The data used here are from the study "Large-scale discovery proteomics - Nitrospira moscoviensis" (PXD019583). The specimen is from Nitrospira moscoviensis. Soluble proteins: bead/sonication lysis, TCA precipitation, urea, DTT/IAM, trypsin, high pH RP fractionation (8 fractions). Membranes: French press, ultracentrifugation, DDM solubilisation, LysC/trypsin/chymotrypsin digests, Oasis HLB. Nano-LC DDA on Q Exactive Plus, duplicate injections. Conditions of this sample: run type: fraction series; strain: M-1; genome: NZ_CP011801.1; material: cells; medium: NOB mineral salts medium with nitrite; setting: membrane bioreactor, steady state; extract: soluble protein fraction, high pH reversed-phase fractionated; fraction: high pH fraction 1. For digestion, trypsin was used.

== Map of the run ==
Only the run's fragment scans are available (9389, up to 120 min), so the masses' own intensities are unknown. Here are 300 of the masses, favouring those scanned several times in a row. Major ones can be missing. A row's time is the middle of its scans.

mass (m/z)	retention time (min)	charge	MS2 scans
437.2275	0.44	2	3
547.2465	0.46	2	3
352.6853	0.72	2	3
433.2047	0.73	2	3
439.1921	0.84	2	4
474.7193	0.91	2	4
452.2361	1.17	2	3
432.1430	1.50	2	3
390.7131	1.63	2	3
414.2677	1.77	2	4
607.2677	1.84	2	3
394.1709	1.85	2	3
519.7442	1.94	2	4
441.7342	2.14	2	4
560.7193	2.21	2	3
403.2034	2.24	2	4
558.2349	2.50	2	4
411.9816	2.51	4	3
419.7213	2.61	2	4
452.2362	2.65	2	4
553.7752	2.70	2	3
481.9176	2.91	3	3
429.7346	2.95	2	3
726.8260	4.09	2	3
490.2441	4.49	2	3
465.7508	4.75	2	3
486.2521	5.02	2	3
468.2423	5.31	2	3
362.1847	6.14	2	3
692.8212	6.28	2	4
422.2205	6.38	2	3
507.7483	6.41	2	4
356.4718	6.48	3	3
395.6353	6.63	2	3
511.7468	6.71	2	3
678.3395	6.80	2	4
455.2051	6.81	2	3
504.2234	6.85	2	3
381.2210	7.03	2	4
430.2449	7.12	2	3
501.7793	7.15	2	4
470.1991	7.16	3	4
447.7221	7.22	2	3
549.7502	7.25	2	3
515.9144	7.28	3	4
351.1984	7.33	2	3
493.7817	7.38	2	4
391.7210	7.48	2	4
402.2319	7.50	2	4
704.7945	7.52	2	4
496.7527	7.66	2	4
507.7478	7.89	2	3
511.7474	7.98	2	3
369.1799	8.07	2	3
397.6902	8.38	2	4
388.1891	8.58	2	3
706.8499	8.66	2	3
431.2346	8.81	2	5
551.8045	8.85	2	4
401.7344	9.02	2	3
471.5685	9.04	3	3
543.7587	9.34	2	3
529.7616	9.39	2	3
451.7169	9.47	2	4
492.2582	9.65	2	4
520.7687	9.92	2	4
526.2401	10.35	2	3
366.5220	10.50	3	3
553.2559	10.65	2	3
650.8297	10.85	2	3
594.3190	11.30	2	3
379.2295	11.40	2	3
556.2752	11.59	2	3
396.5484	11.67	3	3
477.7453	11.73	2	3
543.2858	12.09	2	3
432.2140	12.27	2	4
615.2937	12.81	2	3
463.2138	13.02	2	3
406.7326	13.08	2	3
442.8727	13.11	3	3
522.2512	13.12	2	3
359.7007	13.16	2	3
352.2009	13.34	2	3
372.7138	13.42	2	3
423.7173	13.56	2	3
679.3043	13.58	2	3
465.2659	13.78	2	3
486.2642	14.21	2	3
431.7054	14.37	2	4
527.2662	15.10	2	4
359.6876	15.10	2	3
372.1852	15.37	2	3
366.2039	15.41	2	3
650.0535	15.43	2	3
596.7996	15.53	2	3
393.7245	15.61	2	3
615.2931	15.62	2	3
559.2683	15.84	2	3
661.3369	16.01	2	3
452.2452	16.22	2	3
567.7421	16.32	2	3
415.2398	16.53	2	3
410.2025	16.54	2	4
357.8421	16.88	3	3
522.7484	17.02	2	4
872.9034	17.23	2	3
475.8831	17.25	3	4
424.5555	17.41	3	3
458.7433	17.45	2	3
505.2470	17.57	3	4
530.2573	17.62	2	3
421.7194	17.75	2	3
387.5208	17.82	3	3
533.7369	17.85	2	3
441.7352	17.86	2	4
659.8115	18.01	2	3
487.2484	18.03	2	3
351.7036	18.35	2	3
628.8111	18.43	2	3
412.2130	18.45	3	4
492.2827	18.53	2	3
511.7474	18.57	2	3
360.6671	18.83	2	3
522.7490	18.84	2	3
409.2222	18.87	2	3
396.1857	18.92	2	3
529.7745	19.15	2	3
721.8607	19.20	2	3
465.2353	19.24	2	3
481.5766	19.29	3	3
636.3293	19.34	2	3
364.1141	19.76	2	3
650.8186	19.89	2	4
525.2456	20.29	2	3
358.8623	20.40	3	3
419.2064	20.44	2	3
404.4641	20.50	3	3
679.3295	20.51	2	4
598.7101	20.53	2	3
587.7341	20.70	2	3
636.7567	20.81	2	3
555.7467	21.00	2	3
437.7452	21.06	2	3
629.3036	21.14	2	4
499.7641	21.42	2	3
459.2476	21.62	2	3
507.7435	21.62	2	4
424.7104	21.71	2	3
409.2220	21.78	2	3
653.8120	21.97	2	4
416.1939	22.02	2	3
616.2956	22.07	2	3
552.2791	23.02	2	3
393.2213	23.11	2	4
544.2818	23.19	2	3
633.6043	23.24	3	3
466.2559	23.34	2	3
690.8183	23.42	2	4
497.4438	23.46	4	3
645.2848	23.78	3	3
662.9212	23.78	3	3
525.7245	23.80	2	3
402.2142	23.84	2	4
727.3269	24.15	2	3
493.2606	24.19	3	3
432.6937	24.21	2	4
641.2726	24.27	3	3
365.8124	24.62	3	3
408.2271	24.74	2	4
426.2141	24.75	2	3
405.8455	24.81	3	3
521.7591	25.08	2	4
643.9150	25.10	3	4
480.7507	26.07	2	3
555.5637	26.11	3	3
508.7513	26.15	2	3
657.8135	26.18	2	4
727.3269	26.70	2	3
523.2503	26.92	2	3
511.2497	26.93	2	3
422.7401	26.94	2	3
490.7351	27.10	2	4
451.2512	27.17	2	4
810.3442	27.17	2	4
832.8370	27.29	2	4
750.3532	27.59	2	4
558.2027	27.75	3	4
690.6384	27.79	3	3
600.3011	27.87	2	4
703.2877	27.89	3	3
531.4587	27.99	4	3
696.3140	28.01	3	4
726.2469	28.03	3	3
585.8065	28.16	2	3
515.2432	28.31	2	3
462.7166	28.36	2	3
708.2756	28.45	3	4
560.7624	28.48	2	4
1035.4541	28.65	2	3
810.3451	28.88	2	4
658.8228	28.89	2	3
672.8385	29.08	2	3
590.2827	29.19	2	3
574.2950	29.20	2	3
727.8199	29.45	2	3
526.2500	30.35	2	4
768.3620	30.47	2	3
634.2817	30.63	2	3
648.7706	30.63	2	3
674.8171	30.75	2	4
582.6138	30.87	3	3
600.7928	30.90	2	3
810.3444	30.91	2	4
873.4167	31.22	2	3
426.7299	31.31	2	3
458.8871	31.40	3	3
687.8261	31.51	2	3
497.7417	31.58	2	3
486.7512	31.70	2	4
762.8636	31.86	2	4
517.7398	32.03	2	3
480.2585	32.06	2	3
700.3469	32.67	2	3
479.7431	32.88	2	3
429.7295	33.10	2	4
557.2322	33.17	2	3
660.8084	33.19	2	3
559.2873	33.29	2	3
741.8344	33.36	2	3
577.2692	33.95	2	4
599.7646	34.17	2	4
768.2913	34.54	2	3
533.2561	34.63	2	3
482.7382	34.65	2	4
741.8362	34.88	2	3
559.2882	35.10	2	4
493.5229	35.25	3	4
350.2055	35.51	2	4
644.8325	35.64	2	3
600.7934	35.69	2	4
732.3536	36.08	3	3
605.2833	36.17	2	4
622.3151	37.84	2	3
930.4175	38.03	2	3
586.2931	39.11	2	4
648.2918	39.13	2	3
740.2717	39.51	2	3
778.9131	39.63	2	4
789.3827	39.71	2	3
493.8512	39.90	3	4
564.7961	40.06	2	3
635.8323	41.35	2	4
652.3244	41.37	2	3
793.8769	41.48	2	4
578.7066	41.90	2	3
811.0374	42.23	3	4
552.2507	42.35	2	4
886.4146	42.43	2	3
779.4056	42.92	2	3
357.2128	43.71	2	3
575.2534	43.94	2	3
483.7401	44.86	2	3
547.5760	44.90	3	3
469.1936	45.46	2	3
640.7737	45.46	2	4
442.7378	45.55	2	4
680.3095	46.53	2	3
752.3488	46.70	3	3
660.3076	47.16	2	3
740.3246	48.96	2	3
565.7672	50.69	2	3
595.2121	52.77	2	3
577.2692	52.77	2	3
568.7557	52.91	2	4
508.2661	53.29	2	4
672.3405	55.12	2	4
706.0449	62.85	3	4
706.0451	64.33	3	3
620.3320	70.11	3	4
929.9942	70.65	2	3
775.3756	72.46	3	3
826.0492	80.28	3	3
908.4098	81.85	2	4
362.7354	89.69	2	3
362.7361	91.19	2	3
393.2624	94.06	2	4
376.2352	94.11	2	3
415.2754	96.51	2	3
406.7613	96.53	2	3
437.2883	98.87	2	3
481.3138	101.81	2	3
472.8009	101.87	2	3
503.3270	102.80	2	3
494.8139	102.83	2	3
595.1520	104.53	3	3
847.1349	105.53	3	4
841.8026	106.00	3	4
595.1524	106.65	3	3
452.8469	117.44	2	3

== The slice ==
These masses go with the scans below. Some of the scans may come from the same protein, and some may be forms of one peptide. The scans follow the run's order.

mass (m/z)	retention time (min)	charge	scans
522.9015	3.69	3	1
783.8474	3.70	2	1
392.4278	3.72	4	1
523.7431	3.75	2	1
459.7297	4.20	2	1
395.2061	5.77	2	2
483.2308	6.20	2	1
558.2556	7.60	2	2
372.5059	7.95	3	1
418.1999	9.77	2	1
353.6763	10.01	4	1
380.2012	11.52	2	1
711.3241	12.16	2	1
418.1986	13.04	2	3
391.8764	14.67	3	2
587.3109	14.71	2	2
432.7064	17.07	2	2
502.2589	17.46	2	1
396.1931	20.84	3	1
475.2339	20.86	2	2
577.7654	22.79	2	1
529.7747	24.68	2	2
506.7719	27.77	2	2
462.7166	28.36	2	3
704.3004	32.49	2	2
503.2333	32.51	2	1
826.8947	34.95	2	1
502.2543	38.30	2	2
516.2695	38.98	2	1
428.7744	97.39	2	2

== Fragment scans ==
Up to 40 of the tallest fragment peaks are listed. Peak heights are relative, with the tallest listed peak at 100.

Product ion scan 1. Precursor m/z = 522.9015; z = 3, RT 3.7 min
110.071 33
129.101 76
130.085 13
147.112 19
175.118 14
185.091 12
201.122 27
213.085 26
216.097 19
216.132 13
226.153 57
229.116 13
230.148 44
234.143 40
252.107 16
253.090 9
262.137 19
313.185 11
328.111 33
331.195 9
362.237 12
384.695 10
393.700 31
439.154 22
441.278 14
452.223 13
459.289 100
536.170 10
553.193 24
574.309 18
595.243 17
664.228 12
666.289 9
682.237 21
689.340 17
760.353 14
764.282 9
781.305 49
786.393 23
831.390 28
Top candidate: VENHDADPDDPKSK
Confidence: almost certain
Protein: Rhamnogalacturonan lyase domain-containing protein (NITMOv2_3655, A0A0K2GHF5)
Matched peaks:
459.29	y4
129.10	y1-H2O
226.15	PK internal
781.31	b7
230.15	y4^2+
234.14	y2
328.11	DPD internal
110.07	imm. H
393.70	y7^2+
201.12	a2
213.09	DP internal
786.39	y7
439.15	HDAD internal
147.11	y1
574.31	y5
689.34	y6
595.24	b5
252.11	NH internal
441.28	y4-H2O
130.09	y1-NH3
229.12	b2
216.13	y2-H2O
185.09	DP-CO internal
362.24	y3
313.19	PKS internal
384.70	y7-H2O^2+
253.09	HD internal
764.28	b7-NH3

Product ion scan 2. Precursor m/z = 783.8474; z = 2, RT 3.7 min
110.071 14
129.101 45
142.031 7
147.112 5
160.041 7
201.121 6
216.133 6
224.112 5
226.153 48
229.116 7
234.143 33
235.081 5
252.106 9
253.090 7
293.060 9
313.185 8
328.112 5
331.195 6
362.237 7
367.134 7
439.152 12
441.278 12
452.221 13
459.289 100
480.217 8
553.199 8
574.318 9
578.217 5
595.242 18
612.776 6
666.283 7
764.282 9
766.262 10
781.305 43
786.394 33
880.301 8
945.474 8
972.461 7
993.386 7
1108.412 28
Same neutral mass as scan 1, in a different charge state and at about the same time. The peaks in common include scan 1's b5, b7, y1, y2, y3, y4, y5 and y7.
Top candidate: VENHDADPDDPKSK
Confidence: almost certain
Protein: Rhamnogalacturonan lyase domain-containing protein (NITMOv2_3655, A0A0K2GHF5)
Matched peaks:
459.29	y4
226.15	PK internal
129.10	y1-H2O
781.31	b7
786.39	y7
234.14	y2
1108.41	b10
595.24	b5
110.07	imm. H
452.22	a4
439.15	HDAD internal
441.28	y4-H2O
252.11	NH internal
574.32	y5
764.28	b7-NH3
313.19	PKS internal
480.22	b4
972.46	y9
666.28	b6
253.09	HD internal
362.24	y3
229.12	b2
367.13	NHD internal
993.39	b9
216.13	y2-H2O
612.78	y11^2+
201.12	a2
147.11	y1
578.22	b5-NH3
224.11	NH-CO internal
328.11	DPD internal

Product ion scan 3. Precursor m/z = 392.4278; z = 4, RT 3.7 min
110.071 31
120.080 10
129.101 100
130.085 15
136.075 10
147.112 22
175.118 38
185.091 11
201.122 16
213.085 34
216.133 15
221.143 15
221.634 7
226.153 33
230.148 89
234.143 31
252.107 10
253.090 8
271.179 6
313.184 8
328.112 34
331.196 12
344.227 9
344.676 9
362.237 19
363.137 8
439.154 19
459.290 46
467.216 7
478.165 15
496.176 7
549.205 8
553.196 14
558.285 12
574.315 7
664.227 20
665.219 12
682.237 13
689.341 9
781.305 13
Same neutral mass as scan 1, at another charge and at about the same time. Shared peaks include that scan's b7, y1, y2, y3, y4, y4^2+, y5 and y6.
Top candidate: VENHDADPDDPKSK
Confidence: almost certain
Protein: Rhamnogalacturonan lyase domain-containing protein (NITMOv2_3655, A0A0K2GHF5)
Matched peaks:
129.10	y1-H2O
230.15	y4^2+
459.29	y4
213.09	DP internal
328.11	DPD internal
226.15	PK internal
234.14	y2
110.07	imm. H
147.11	y1
439.15	HDAD internal
362.24	y3
201.12	a2
221.14	y4-H2O^2+
130.09	y1-NH3
216.13	y2-H2O
781.31	b7
185.09	DP-CO internal
252.11	NH internal
689.34	y6
344.23	y3-H2O
313.18	PKS internal
253.09	HD internal
496.18	ENHD internal
574.32	y5
221.63	y4-NH3^2+

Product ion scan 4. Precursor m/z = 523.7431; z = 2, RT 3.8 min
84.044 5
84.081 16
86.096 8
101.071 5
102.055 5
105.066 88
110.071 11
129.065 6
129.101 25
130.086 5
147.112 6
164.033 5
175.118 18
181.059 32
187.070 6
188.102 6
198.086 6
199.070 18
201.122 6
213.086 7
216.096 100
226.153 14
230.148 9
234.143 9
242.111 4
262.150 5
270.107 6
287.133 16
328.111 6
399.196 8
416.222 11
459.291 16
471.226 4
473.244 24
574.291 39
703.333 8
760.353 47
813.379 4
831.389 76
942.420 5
Top candidate: SQAGETGPGSR
Confidence: almost certain
Protein: Uncharacterized protein (NITMOv2_3622, A0A0K2GGQ1)
Matched peaks:
216.10	b2
831.39	y9
760.35	y8
574.29	y6
473.24	y5
199.07	b2-NH3
175.12	y1
287.13	b3
416.22	y4
703.33	y7
399.20	y4-NH3
188.10	a2
198.09	b2-H2O
270.11	b3-NH3
187.07	GE internal
129.07	AG internal
102.06	imm. E
262.15	y2
101.07	imm. Q
84.04	imm. E-H2O
942.42	y10-NH3
471.23	y10-H2O^2+
813.38	y9-H2O
242.11	PGS internal

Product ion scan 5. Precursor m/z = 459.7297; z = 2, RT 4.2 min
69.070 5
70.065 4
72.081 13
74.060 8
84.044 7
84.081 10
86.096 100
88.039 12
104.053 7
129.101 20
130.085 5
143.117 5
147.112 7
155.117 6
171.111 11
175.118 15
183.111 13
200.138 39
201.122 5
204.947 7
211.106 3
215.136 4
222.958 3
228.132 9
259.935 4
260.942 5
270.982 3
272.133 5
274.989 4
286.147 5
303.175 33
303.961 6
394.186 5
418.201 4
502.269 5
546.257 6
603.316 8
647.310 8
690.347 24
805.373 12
Top candidate: IGTTQDQR
Confidence: highly likely
Protein: RNA polymerase sigma factor (rpoH, A0A0K2G9U6)
Matched peaks:
86.10	imm. L/I
303.18	y2
175.12	y1
88.04	imm. D
805.37	y7
171.11	b2
647.31	y5
74.06	imm. T
84.04	imm. Q-NH3
546.26	y4
143.12	a2
286.15	y2-NH3
394.19	y7-H2O^2+
418.20	y3

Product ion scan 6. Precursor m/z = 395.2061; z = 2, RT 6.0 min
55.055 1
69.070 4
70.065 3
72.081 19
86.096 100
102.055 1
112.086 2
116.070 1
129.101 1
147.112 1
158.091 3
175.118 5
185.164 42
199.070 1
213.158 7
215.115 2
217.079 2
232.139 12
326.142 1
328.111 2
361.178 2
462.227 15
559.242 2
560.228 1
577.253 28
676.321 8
Top candidate: IVDTEGR
Confidence: almost certain
Protein: Large ribosomal subunit protein bL31 (rpmE, A0A0K2G8I7)
Matched peaks:
86.10	imm. L/I
185.16	a2
577.25	y5
72.08	imm. V
462.23	y4
232.14	y2
676.32	y6
213.16	b2
175.12	y1
158.09	y1-NH3
559.24	y5-H2O
361.18	y3
217.08	DT internal
112.09	imm. R-NH3
215.12	y2-NH3
560.23	y5-NH3
199.07	DT-H2O internal
102.06	imm. E

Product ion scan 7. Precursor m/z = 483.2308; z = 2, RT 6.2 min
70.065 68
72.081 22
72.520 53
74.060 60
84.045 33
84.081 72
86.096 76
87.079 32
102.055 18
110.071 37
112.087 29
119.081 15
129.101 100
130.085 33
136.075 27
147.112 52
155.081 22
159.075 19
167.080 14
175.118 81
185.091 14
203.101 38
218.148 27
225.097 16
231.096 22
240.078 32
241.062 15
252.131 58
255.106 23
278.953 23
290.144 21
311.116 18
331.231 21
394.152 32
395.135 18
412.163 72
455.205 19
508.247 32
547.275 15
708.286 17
Top candidate: TEM[+15.9949]QELAK
Confidence: highly likely
Protein: Multidrug efflux system protein (NITMOv2_0025, A0A0K2G6J6)
Matched peaks:
129.10	y1-H2O
86.10	imm. L/I
84.08	imm. K-NH3
74.06	a1
147.11	y1
203.10	a2
130.09	y1-NH3
84.05	imm. E-H2O
218.15	y2
231.10	b2
331.23	y3
102.06	imm. E

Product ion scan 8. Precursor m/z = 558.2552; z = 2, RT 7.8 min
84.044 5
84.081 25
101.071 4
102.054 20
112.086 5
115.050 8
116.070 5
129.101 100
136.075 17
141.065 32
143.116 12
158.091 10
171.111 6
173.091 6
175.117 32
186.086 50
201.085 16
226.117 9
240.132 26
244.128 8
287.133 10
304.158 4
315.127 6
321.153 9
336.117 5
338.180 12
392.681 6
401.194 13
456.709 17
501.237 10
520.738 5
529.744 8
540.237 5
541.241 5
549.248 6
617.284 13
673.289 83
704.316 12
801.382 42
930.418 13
Top candidate: GGAEKDGYYR
Confidence: almost certain
Protein: Rhamnogalacturonan lyase domain-containing protein (NITMOv2_3655, A0A0K2GHF5)
Matched peaks:
673.29	y5
186.09	b3
801.38	y6
175.12	y1
84.08	imm. K-NH3
102.05	imm. E
456.71	y7-H2O^2+
136.08	imm. Y
201.09	AE internal
930.42	y7
401.19	y6^2+
338.18	y2
158.09	a3
287.13	a4
501.24	y3
321.15	y2-NH3
529.74	y9^2+
115.05	b2
244.13	KD internal
173.09	AE-CO internal
392.68	y6-NH3^2+
549.25	prec-H2O^2+
315.13	b4
336.12	DGY internal
84.04	imm. E-H2O
112.09	imm. R-NH3
541.24	y4-NH3
540.24	b6-H2O
520.74	y9-H2O^2+

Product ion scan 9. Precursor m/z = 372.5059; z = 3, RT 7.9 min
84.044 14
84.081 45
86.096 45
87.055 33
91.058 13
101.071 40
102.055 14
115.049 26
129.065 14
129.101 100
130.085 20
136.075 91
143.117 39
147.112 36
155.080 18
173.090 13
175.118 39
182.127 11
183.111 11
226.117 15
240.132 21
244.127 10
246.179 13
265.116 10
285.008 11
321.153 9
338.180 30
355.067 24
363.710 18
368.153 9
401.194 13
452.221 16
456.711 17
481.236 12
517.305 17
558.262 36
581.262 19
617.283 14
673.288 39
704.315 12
Same neutral mass as scan 8, in a different charge state and at about the same time. Recurring here: that scan's b2, y1, y2, y5 and y6^2+.
Top candidate: GGAEKDGYYR
Confidence: almost certain
Protein: Rhamnogalacturonan lyase domain-containing protein (NITMOv2_3655, A0A0K2GHF5)
Matched peaks:
136.08	imm. Y
84.08	imm. K-NH3
175.12	y1
673.29	y5
558.26	y4
87.06	a2
338.18	y2
115.05	b2
456.71	y7-H2O^2+
102.06	imm. E
84.04	imm. E-H2O
401.19	y6^2+
321.15	y2-NH3

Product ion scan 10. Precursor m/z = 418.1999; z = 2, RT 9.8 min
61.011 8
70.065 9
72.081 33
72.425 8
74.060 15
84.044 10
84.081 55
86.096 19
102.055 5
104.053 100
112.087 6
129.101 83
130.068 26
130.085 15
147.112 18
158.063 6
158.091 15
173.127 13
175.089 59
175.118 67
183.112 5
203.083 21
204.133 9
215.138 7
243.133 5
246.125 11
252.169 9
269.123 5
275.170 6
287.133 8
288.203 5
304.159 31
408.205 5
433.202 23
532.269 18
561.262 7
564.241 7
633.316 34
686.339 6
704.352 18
Top candidate: MATVEER
Confidence: almost certain
Protein: Acyl carrier protein (acpP, A0A0K2G7Z9)
Matched peaks:
104.05	imm. M
175.12	y1
175.09	a2
633.32	y5
72.08	imm. V
304.16	y2
433.20	y3
203.08	b2
532.27	y4
704.35	y6
158.09	y1-NH3
74.06	imm. T
84.04	imm. E-H2O
287.13	y2-NH3
112.09	imm. R-NH3
686.34	y6-H2O
102.06	imm. E

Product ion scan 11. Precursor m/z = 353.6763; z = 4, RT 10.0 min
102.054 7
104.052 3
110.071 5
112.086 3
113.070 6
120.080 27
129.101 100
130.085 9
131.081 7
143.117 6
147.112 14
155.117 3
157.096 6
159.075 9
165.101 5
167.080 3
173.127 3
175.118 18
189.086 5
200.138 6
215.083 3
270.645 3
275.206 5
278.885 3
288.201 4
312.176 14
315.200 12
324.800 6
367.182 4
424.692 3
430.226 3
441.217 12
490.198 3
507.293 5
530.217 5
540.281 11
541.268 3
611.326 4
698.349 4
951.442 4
Top candidate: LDKGNDASAVEHR
Confidence: almost certain
Protein: DprA winged helix domain-containing protein (NITMOv2_1277, A0A0K2G9T7)
Matched peaks:
175.12	y1
312.18	y2
441.22	y3
540.28	y4
102.05	imm. E
110.07	imm. H
698.35	y6
611.33	y5
270.65	y4^2+
112.09	imm. R-NH3

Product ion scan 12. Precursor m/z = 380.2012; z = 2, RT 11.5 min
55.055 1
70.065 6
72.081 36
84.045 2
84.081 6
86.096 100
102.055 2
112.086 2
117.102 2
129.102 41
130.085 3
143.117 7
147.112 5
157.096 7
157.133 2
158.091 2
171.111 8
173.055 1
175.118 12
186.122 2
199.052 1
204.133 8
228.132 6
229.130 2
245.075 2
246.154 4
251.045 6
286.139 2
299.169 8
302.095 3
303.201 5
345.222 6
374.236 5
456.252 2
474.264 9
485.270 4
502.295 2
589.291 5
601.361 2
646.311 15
Top candidate: LGDEVAR
Confidence: almost certain
Protein: RDD domain-containing protein (NITMOv2_0867, A0A0K2G9M6)
Matched peaks:
86.10	imm. L/I
72.08	imm. V
646.31	y6
175.12	y1
474.26	y4
171.11	b2
143.12	a2
345.22	y3
589.29	y5
246.15	y2
302.10	GDE internal
102.06	imm. E
229.13	y2-NH3
84.05	imm. E-H2O
112.09	imm. R-NH3
456.25	y4-H2O
245.08	DE internal
286.14	b3
158.09	y1-NH3
173.06	GD internal

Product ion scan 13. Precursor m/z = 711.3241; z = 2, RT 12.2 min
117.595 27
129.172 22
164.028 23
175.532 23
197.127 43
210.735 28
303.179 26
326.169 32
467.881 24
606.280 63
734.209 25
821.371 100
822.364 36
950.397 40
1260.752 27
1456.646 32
Top candidate: LTEQESQSSEAGR
Confidence: highly likely
Protein: Putative Peptidase M (NITMOv2_4439, A0A0K2GIM5)
Matched peaks:
821.37	y8
606.28	y6
197.13	b2-H2O
326.17	b3-H2O
303.18	y3

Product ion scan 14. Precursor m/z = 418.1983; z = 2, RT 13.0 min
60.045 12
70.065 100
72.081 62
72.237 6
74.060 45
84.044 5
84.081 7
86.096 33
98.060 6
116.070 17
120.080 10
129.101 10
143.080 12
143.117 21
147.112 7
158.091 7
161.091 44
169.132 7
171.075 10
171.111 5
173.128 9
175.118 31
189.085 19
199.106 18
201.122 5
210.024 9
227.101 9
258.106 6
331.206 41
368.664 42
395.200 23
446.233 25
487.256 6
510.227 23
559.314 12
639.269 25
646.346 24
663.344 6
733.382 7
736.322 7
Top candidate: VPEDGYR
Confidence: almost certain
Protein: 1,4-alpha-glucan branching enzyme GlgB (glgB, A0A0K2GH17)
Matched peaks:
70.07	imm. P
72.08	imm. V
368.66	y6^2+
175.12	y1
639.27	y5
510.23	y4
395.20	y3
199.11	PE-CO internal
227.10	PE internal
736.32	y6
158.09	y1-NH3
169.13	a2
84.04	imm. E-H2O
Probable second peptide in the scan: TSSLDGVR (2+), giving b2 189.09, y3 331.21, y4 446.23, y5 559.31, y6 646.35, y7 733.38

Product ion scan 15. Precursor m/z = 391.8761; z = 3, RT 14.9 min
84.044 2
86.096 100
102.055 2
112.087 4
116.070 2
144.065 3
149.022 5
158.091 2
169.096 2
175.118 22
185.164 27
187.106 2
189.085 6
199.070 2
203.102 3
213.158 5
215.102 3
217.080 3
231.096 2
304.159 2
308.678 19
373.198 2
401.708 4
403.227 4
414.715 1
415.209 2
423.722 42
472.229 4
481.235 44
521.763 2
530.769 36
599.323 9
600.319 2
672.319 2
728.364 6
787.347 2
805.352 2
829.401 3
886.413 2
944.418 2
Top candidate: IVDTEGRVER
Confidence: almost certain
Protein: Large ribosomal subunit protein bL31 (rpmE, A0A0K2G8I7)
Matched peaks:
86.10	imm. L/I
481.24	y8^2+
423.72	y7^2+
530.77	y9^2+
185.16	a2
175.12	y1
308.68	y5^2+
599.32	y5-NH3
189.09	DT-CO internal
728.36	y6-NH3
213.16	b2
112.09	imm. R-NH3
472.23	y8-H2O^2+
403.23	y3
217.08	DT internal
215.10	VD internal
203.10	TE-CO internal
102.06	imm. E
187.11	VD-CO internal
373.20	y6^2+
199.07	DT-H2O internal
231.10	TE internal
415.21	y7-NH3^2+
521.76	y9-H2O^2+
158.09	y1-NH3
84.04	imm. E-H2O
304.16	y2
414.72	y7-H2O^2+

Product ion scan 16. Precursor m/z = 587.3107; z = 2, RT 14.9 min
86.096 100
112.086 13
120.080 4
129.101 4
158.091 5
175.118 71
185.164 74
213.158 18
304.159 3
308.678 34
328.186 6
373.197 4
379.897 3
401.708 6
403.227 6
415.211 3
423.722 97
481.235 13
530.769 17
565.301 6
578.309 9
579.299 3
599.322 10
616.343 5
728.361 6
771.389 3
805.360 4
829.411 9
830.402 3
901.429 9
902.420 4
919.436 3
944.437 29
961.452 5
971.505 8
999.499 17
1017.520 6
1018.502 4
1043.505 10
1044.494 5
Same neutral mass as scan 15, in a different charge state and at about the same time. Shared peaks include that scan's y1, y2, y3, y5^2+, y6^2+, y7^2+, y8^2+ and y9^2+.
Top candidate: IVDTEGRVER
Confidence: almost certain
Protein: Large ribosomal subunit protein bL31 (rpmE, A0A0K2G8I7)
Matched peaks:
86.10	imm. L/I
423.72	y7^2+
185.16	a2
175.12	y1
308.68	y5^2+
944.44	y8-NH3
213.16	b2
999.50	b9
530.77	y9^2+
481.24	y8^2+
112.09	imm. R-NH3
599.32	y5-NH3
1043.51	y9-NH3
578.31	prec-H2O^2+
829.41	y7-NH3
971.51	a9
328.19	b3
728.36	y6-NH3
403.23	y3
961.45	y8
616.34	y5
158.09	y1-NH3
373.20	y6^2+
771.39	b7
304.16	y2
415.21	y7-NH3^2+

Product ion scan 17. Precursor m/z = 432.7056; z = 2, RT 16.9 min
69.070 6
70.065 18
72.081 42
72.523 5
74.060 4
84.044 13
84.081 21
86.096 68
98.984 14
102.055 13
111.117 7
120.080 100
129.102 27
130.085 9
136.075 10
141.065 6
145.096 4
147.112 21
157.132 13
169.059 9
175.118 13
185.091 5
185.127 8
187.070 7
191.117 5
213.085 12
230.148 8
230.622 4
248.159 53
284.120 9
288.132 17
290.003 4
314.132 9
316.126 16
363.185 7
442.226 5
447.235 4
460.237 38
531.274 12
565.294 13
Top candidate: EGFAPDTK
Confidence: almost certain
Protein: RNA polymerase sigma factor (rpoH, A0A0K2G9U6)
Matched peaks:
120.08	imm. F
248.16	y2
460.24	y4
129.10	y1-H2O
147.11	y1
84.08	imm. K-NH3
70.07	imm. P
316.13	b3-H2O
84.04	imm. E-H2O
102.06	a1
213.09	PD internal
531.27	y5
314.13	PDT internal
169.06	b2-H2O
284.12	APD internal
130.09	y1-NH3
230.15	y2-H2O
187.07	b2
363.19	y3
185.09	PD-CO internal
442.23	y4-H2O
74.06	imm. T
230.62	y4^2+

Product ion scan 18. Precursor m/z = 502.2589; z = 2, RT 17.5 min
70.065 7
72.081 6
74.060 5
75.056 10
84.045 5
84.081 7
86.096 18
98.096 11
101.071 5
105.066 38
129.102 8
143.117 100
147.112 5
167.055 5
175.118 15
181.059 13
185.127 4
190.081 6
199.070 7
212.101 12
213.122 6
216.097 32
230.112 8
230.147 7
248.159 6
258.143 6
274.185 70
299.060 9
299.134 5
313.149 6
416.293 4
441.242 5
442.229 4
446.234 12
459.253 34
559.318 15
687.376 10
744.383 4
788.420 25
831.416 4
Top candidate: SQTQLGDVR
Confidence: almost certain
Protein: Nucleotidyltransferase family protein (NITMOv2_3330, A0A0K2GFJ0)
Matched peaks:
274.19	y2
216.10	b2
788.42	y7
86.10	imm. L/I
175.12	y1
559.32	y5
446.23	y4
687.38	y6
199.07	b2-NH3
72.08	imm. V
101.07	imm. Q
84.05	imm. Q-NH3
74.06	imm. T
299.13	b3-H2O

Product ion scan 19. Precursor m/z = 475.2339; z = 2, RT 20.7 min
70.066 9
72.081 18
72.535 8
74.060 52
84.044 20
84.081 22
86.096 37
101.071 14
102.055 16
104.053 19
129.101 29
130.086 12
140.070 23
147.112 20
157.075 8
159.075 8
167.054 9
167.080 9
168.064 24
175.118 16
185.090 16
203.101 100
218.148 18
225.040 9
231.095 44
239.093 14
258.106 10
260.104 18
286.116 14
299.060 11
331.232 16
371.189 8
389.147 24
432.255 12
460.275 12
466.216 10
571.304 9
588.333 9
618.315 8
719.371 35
Compared with scan 7, this peptide measures about 15.99 Da lighter. Shared peaks include scan 7's b2, y1, y2 and y3.
Top candidate: TEMQELAK
Confidence: almost certain
Protein: Multidrug efflux system protein (NITMOv2_0025, A0A0K2G6J6)
Matched peaks:
203.10	a2
74.06	a1
231.10	b2
86.10	imm. L/I
719.37	y6
129.10	y1-H2O
389.15	EMQ internal
84.08	imm. K-NH3
147.11	y1
84.04	imm. E-H2O
104.05	imm. M
218.15	y2
260.10	MQ internal
102.06	imm. E
331.23	y3
101.07	imm. Q
460.28	y4
130.09	y1-NH3
258.11	QE internal
571.30	y5-NH3
588.33	y5
371.19	QEL internal

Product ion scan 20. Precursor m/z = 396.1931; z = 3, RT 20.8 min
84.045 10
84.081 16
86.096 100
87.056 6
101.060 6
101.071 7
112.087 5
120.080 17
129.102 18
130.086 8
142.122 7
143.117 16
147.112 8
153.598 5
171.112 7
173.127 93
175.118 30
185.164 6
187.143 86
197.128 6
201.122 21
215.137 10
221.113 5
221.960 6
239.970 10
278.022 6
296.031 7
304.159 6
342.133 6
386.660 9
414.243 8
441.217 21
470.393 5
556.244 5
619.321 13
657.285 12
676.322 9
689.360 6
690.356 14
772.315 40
Top candidate: SLTIDTDHER
Confidence: almost certain
Protein: PilZ domain-containing protein (NITMOv2_0191, A0A0K2G6N1)
Matched peaks:
86.10	imm. L/I
173.13	a2
187.14	LT-CO internal
772.32	y6
175.12	y1
201.12	b2
441.22	y3
657.29	y5
84.05	imm. E-H2O
215.14	LT internal
386.66	y6^2+
304.16	y2
197.13	LT-H2O internal
221.11	y3^2+
556.24	y4
112.09	imm. R-NH3

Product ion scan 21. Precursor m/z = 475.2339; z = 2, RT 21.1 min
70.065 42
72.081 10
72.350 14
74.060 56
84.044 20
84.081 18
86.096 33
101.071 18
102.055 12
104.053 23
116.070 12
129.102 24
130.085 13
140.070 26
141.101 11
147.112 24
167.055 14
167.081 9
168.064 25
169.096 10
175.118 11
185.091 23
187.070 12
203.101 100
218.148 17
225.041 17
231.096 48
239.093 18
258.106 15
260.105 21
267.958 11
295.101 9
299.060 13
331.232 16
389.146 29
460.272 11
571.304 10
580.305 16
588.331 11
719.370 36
Same precursor as scan 19 and at about the same time. Recurring here: that scan's b2, y1, y2, y3, y4, y5 and y6.
Top candidate: TEMQELAK
Confidence: almost certain
Protein: Multidrug efflux system protein (NITMOv2_0025, A0A0K2G6J6)
Matched peaks:
203.10	a2
74.06	a1
231.10	b2
719.37	y6
86.10	imm. L/I
389.15	EMQ internal
129.10	y1-H2O
147.11	y1
104.05	imm. M
260.11	MQ internal
84.04	imm. E-H2O
101.07	imm. Q
84.08	imm. K-NH3
218.15	y2
331.23	y3
258.11	QE internal
130.09	y1-NH3
102.06	imm. E
460.27	y4
588.33	y5
571.30	y5-NH3

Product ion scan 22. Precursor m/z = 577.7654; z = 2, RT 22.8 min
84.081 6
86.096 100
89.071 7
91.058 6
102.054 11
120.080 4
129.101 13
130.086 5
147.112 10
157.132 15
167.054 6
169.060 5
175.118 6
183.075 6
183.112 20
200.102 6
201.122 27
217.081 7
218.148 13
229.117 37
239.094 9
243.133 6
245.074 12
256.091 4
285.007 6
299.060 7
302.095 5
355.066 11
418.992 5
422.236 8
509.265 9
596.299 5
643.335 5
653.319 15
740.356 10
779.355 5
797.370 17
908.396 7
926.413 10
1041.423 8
Top candidate: LDEGSGSSGFAK
Confidence: almost certain
Protein: Type II secretion system protein GspN (NITMOv2_2112, A0A0K2GCE7)
Matched peaks:
86.10	imm. L/I
229.12	b2
201.12	a2
797.37	y9
653.32	y7
218.15	y2
129.10	y1-H2O
245.07	DE internal
102.05	imm. E
740.36	y8
147.11	y1
926.41	y10
509.27	y5
422.24	y4
908.40	y10-H2O
217.08	DE-CO internal
84.08	imm. K-NH3
596.30	y6
130.09	y1-NH3
302.10	DEG internal
779.36	y9-H2O
120.08	imm. F

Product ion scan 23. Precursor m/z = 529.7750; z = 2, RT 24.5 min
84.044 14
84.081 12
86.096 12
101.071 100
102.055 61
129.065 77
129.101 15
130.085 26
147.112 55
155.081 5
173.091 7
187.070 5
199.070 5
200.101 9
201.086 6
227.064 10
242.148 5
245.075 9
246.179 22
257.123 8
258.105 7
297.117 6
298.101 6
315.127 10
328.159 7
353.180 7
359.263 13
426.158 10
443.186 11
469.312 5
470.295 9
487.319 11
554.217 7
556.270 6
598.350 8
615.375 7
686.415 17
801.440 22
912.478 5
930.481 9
Top candidate: GAEDAQQLVK
Confidence: almost certain
Protein: Putative RsbT co-antagonist protein rsbRA (NITMOv2_2687, A0A0K2GE18)
Matched peaks:
101.07	a2
129.07	b2
102.06	imm. E
147.11	y1
130.09	y1-NH3
246.18	y2
801.44	y7
686.42	y6
129.10	y1-H2O
84.04	imm. E-H2O
359.26	y3
86.10	imm. L/I
84.08	imm. K-NH3
487.32	y4
443.19	DAQQ internal
426.16	b5-H2O
227.06	ED-H2O internal
315.13	DAQ internal
470.30	y4-NH3
200.10	AQ internal
245.08	ED internal
930.48	y8
598.35	y5-NH3
257.12	QQ internal
554.22	b6-H2O
615.38	y5
173.09	AE-CO internal
258.11	b3
328.16	AQQ internal
201.09	AE internal
912.48	y8-H2O
469.31	y4-H2O
187.07	DA internal
242.15	QL internal

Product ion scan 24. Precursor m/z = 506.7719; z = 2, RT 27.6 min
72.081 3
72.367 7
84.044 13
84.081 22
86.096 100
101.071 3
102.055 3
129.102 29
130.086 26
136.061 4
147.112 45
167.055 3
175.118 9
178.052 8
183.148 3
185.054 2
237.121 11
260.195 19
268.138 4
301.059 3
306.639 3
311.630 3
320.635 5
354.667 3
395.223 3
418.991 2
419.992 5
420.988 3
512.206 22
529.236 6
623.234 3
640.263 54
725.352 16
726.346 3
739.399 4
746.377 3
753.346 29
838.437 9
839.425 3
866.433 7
Top candidate: [-17.0265]-QREDQILK
Confidence: almost certain
Protein: Putative RsbT co-antagonist protein rsbRA (NITMOv2_2687, A0A0K2GE18)
Matched peaks:
86.10	imm. L/I
640.26	b5
147.11	y1
129.10	y1-H2O
753.35	b6
130.09	y1-NH3
512.21	b4
84.08	imm. K-NH3
260.20	y2
725.35	a6
84.04	a1
838.44	a7
866.43	b7
529.24	REDQ internal
320.64	b5^2+
268.14	b2
623.23	b5-NH3
101.07	imm. Q
102.06	imm. E
311.63	b5-H2O^2+

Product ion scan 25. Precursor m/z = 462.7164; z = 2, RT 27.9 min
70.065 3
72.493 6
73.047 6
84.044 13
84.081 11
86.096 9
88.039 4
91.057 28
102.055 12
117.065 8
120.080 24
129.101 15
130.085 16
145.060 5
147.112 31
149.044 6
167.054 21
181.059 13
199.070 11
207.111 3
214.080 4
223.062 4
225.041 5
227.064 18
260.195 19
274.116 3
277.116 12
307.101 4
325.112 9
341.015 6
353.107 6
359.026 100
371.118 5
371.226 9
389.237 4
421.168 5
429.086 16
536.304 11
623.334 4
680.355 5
Top candidate: EDGSFEIK
Confidence: almost certain
Protein: Rhamnogalacturonan lyase domain-containing protein (NITMOv2_3655, A0A0K2GHF5)
Matched peaks:
147.11	y1
120.08	imm. F
260.20	y2
227.06	b2-H2O
130.09	y1-NH3
129.10	y1-H2O
84.04	imm. E-H2O
102.06	a1
84.08	imm. K-NH3
536.30	y4
86.10	imm. L/I
371.23	y3-H2O
680.36	y6
371.12	b4-H2O
421.17	GSFE internal
389.24	y3
88.04	imm. D
623.33	y5

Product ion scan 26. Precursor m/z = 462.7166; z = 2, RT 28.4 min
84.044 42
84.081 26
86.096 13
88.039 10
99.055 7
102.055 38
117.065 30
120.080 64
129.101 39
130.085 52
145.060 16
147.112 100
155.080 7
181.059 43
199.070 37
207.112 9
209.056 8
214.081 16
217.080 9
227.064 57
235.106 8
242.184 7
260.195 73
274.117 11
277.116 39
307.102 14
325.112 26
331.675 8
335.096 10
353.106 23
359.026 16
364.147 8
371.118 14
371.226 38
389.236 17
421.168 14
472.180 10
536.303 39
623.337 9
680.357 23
Same precursor as scan 25 and at about the same time. Shared peaks include scan 25's y1, y2, y3, y4, y5 and y6.
Top candidate: EDGSFEIK
Confidence: almost certain
Protein: Rhamnogalacturonan lyase domain-containing protein (NITMOv2_3655, A0A0K2GHF5)
Matched peaks:
147.11	y1
260.20	y2
120.08	imm. F
227.06	b2-H2O
130.09	y1-NH3
84.04	imm. E-H2O
129.10	y1-H2O
536.30	y4
277.12	FE internal
102.06	a1
371.23	y3-H2O
117.07	GS-CO internal
84.08	imm. K-NH3
680.36	y6
389.24	y3
145.06	GS internal
421.17	GSFE internal
371.12	b4-H2O
86.10	imm. L/I
88.04	imm. D
207.11	SF-CO internal
217.08	a2
623.34	y5
331.68	y6-H2O^2+
364.15	SFE internal
235.11	SF internal
242.18	y2-H2O

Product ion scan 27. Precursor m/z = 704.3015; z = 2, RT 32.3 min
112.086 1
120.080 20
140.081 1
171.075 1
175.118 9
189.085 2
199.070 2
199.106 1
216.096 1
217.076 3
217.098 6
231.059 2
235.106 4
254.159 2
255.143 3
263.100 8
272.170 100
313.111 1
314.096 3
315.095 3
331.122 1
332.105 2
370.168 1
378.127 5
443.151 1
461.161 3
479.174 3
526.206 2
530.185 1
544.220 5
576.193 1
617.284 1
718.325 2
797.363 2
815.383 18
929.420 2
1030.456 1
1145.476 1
Top candidate: FDDTNPTTEDPR
Confidence: almost certain
Protein: Glutamine--tRNA ligase (glnS, A0A0K2GIC4)
Matched peaks:
272.17	y2
120.08	imm. F
815.38	y7
175.12	y1
263.10	b2
378.13	b3
544.22	PTTED internal
235.11	a2
461.16	b4-H2O
255.14	y2-NH3
479.17	b4
314.10	DDT-H2O internal
929.42	y8
332.11	DDT internal
718.33	y6
231.06	DD internal
254.16	y2-H2O
617.28	y5
313.11	DTN-H2O internal
216.10	TN internal
576.19	b5-NH3
199.11	PT internal
112.09	imm. R-NH3
331.12	DTN internal
370.17	y3-NH3

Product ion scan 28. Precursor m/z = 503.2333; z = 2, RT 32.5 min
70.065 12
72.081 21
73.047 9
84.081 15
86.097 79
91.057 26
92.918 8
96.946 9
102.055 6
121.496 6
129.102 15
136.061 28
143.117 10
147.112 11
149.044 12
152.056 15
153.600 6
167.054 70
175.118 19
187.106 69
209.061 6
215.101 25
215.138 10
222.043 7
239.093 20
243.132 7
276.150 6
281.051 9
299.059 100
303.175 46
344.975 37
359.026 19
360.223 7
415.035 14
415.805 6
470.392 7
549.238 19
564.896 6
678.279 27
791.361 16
Top candidate: DVIEMDQR
Confidence: almost certain
Protein: RNA polymerase sigma factor (rpoH, A0A0K2G9U6)
Matched peaks:
86.10	imm. L/I
187.11	a2
303.18	y2
678.28	y5
215.10	b2
72.08	imm. V
549.24	y4
175.12	y1
791.36	y6
102.06	imm. E

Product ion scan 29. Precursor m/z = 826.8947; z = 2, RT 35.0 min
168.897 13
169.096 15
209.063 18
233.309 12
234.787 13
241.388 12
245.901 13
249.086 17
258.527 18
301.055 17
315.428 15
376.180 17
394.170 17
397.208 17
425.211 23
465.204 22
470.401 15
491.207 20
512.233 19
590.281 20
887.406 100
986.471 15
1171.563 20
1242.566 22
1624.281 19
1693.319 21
Top candidate: AGNPAAGGAVPAEVDGGDK
Confidence: highly likely
Protein: Putative Polysaccharide export protein (NITMOv2_3416, A0A0K2GFS0)
Matched peaks:
887.41	y9
425.21	PAAGGA internal
465.20	b6-NH3
1171.56	y13
590.28	y6
491.21	y5
512.23	PAEVD internal
376.18	y4
397.21	VPAE internal
394.17	b5-NH3
169.10	PA internal
986.47	y10

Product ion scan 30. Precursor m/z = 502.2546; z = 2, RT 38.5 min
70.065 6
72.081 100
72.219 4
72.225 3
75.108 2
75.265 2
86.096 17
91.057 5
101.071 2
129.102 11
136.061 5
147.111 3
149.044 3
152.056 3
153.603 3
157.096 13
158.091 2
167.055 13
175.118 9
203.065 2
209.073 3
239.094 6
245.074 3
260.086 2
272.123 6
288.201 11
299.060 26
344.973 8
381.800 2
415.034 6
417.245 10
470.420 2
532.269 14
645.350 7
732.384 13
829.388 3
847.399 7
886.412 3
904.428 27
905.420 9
Top candidate: VGDSLDELR
Confidence: almost certain
Protein: Putative Glyoxalase (NITMOv2_0014, A0A0K2G6A3)
Matched peaks:
72.08	imm. V
904.43	y8
86.10	imm. L/I
532.27	y4
157.10	b2
732.38	y6
288.20	y2
129.10	a2
417.25	y3
175.12	y1
645.35	y5
272.12	b3
829.39	b8
886.41	y8-H2O
245.07	DE internal
203.07	DS internal
158.09	y1-NH3
260.09	GDS internal

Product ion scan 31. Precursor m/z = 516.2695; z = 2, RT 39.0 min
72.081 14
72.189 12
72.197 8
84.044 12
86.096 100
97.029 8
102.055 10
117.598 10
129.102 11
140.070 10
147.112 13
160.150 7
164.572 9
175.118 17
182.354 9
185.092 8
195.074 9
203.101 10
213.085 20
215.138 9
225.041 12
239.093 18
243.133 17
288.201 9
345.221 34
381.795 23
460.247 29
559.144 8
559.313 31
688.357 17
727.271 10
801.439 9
Top candidate: ETLEVN[+0.9840]GLR
Confidence: almost certain
Protein: Beta-ketoacyl-[acyl-carrier-protein] synthase III (fabH, A0A0K2G811)
Matched peaks:
86.10	imm. L/I
345.22	y3
559.31	y5
460.25	y4
213.09	b2-H2O
243.13	LE internal
688.36	y6
175.12	y1
72.08	imm. V
84.04	imm. E-H2O
102.06	a1
203.10	a2
801.44	y7
215.14	TL internal
288.20	y2

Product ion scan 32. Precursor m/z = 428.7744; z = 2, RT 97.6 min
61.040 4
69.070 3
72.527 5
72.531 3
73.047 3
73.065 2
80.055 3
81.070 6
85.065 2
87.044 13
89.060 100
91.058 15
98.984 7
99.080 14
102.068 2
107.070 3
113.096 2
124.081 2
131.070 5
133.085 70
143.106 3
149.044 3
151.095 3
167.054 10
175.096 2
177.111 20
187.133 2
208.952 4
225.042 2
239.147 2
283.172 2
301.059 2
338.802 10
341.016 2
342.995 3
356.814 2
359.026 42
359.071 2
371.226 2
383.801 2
Top candidate: no peptide assigned

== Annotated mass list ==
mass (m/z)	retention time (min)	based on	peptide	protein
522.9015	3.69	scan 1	VENHDADPDDPKSK	Rhamnogalacturonan lyase domain-containing protein (A0A0K2GHF5)
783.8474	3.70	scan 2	VENHDADPDDPKSK	Rhamnogalacturonan lyase domain-containing protein (A0A0K2GHF5)
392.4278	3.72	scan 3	VENHDADPDDPKSK	Rhamnogalacturonan lyase domain-containing protein (A0A0K2GHF5)
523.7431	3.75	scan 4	SQAGETGPGSR	Uncharacterized protein (A0A0K2GGQ1)
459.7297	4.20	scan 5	IGTTQDQR	rpoH
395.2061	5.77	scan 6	IVDTEGR	rpmE
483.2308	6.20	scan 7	TEM[+15.9949]QELAK	Multidrug efflux system protein (A0A0K2G6J6)
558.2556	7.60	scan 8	GGAEKDGYYR	Rhamnogalacturonan lyase domain-containing protein (A0A0K2GHF5)
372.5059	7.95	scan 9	GGAEKDGYYR	Rhamnogalacturonan lyase domain-containing protein (A0A0K2GHF5)
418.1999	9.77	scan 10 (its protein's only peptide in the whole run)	MATVEER	acpP (rests on one peptide)
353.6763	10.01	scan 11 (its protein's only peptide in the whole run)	LDKGNDASAVEHR	DprA winged helix domain-containing protein (A0A0K2G9T7) (rests on one peptide)
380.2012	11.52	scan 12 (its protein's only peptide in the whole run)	LGDEVAR	RDD domain-containing protein (A0A0K2G9M6) (rests on one peptide)
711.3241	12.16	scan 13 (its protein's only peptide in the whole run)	LTEQESQSSEAGR	Putative Peptidase M (A0A0K2GIM5) (rests on one peptide)
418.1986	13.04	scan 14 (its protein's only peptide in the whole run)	VPEDGYR	glgB (rests on one peptide)
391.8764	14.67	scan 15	IVDTEGRVER	rpmE
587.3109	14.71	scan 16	IVDTEGRVER	rpmE
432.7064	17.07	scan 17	EGFAPDTK	rpoH
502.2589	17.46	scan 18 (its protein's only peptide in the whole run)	SQTQLGDVR	Nucleotidyltransferase family protein (A0A0K2GFJ0) (rests on one peptide)
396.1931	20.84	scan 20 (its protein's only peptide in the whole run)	SLTIDTDHER	PilZ domain-containing protein (A0A0K2G6N1) (rests on one peptide)
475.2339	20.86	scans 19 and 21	TEMQELAK	Multidrug efflux system protein (A0A0K2G6J6)
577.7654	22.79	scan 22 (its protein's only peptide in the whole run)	LDEGSGSSGFAK	Type II secretion system protein GspN (A0A0K2GCE7) (rests on one peptide)
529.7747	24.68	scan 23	GAEDAQQLVK	Putative RsbT co-antagonist protein rsbRA (A0A0K2GE18)
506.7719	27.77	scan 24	[-17.0265]-QREDQILK	Putative RsbT co-antagonist protein rsbRA (A0A0K2GE18)
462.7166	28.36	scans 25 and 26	EDGSFEIK	Rhamnogalacturonan lyase domain-containing protein (A0A0K2GHF5)
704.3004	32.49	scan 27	FDDTNPTTEDPR	glnS
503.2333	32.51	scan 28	DVIEMDQR	rpoH
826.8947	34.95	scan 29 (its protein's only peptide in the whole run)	AGNPAAGGAVPAEVDGGDK	Putative Polysaccharide export protein (A0A0K2GFS0) (rests on one peptide)
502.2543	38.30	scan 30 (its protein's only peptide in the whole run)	VGDSLDELR	Putative Glyoxalase (A0A0K2G6A3) (rests on one peptide)
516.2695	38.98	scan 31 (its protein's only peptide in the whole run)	ETLEVN[+0.9840]GLR	fabH (rests on one peptide)
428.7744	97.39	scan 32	probably an ethoxylated polymer, in a series 44.026 Da apart in neutral mass	-

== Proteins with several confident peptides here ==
- Scans 1, 2, 3, 8, 9, 25 and 26: 3 peptides of Rhamnogalacturonan lyase domain-containing protein (NITMOv2_3655, A0A0K2GHF5). These scans cover residues 129-142, 182-191 and 217-224 of its 265 residues.
- Scans 5, 17 and 28: 3 peptides of RNA polymerase sigma factor (rpoH, A0A0K2G9U6). These scans cover residues 169-176, 192-199 and 211-218 of its 332 residues.
- Scans 6, 15 and 16: 2 peptides of Large ribosomal subunit protein bL31 (rpmE, A0A0K2G8I7). These scans cover residues 49-58 of its 68 residues.
- Scans 23 and 24: 2 peptides of Putative RsbT co-antagonist protein rsbRA (NITMOv2_2687, A0A0K2GE18). These scans cover residues 13-20 and 111-120 of its 284 residues.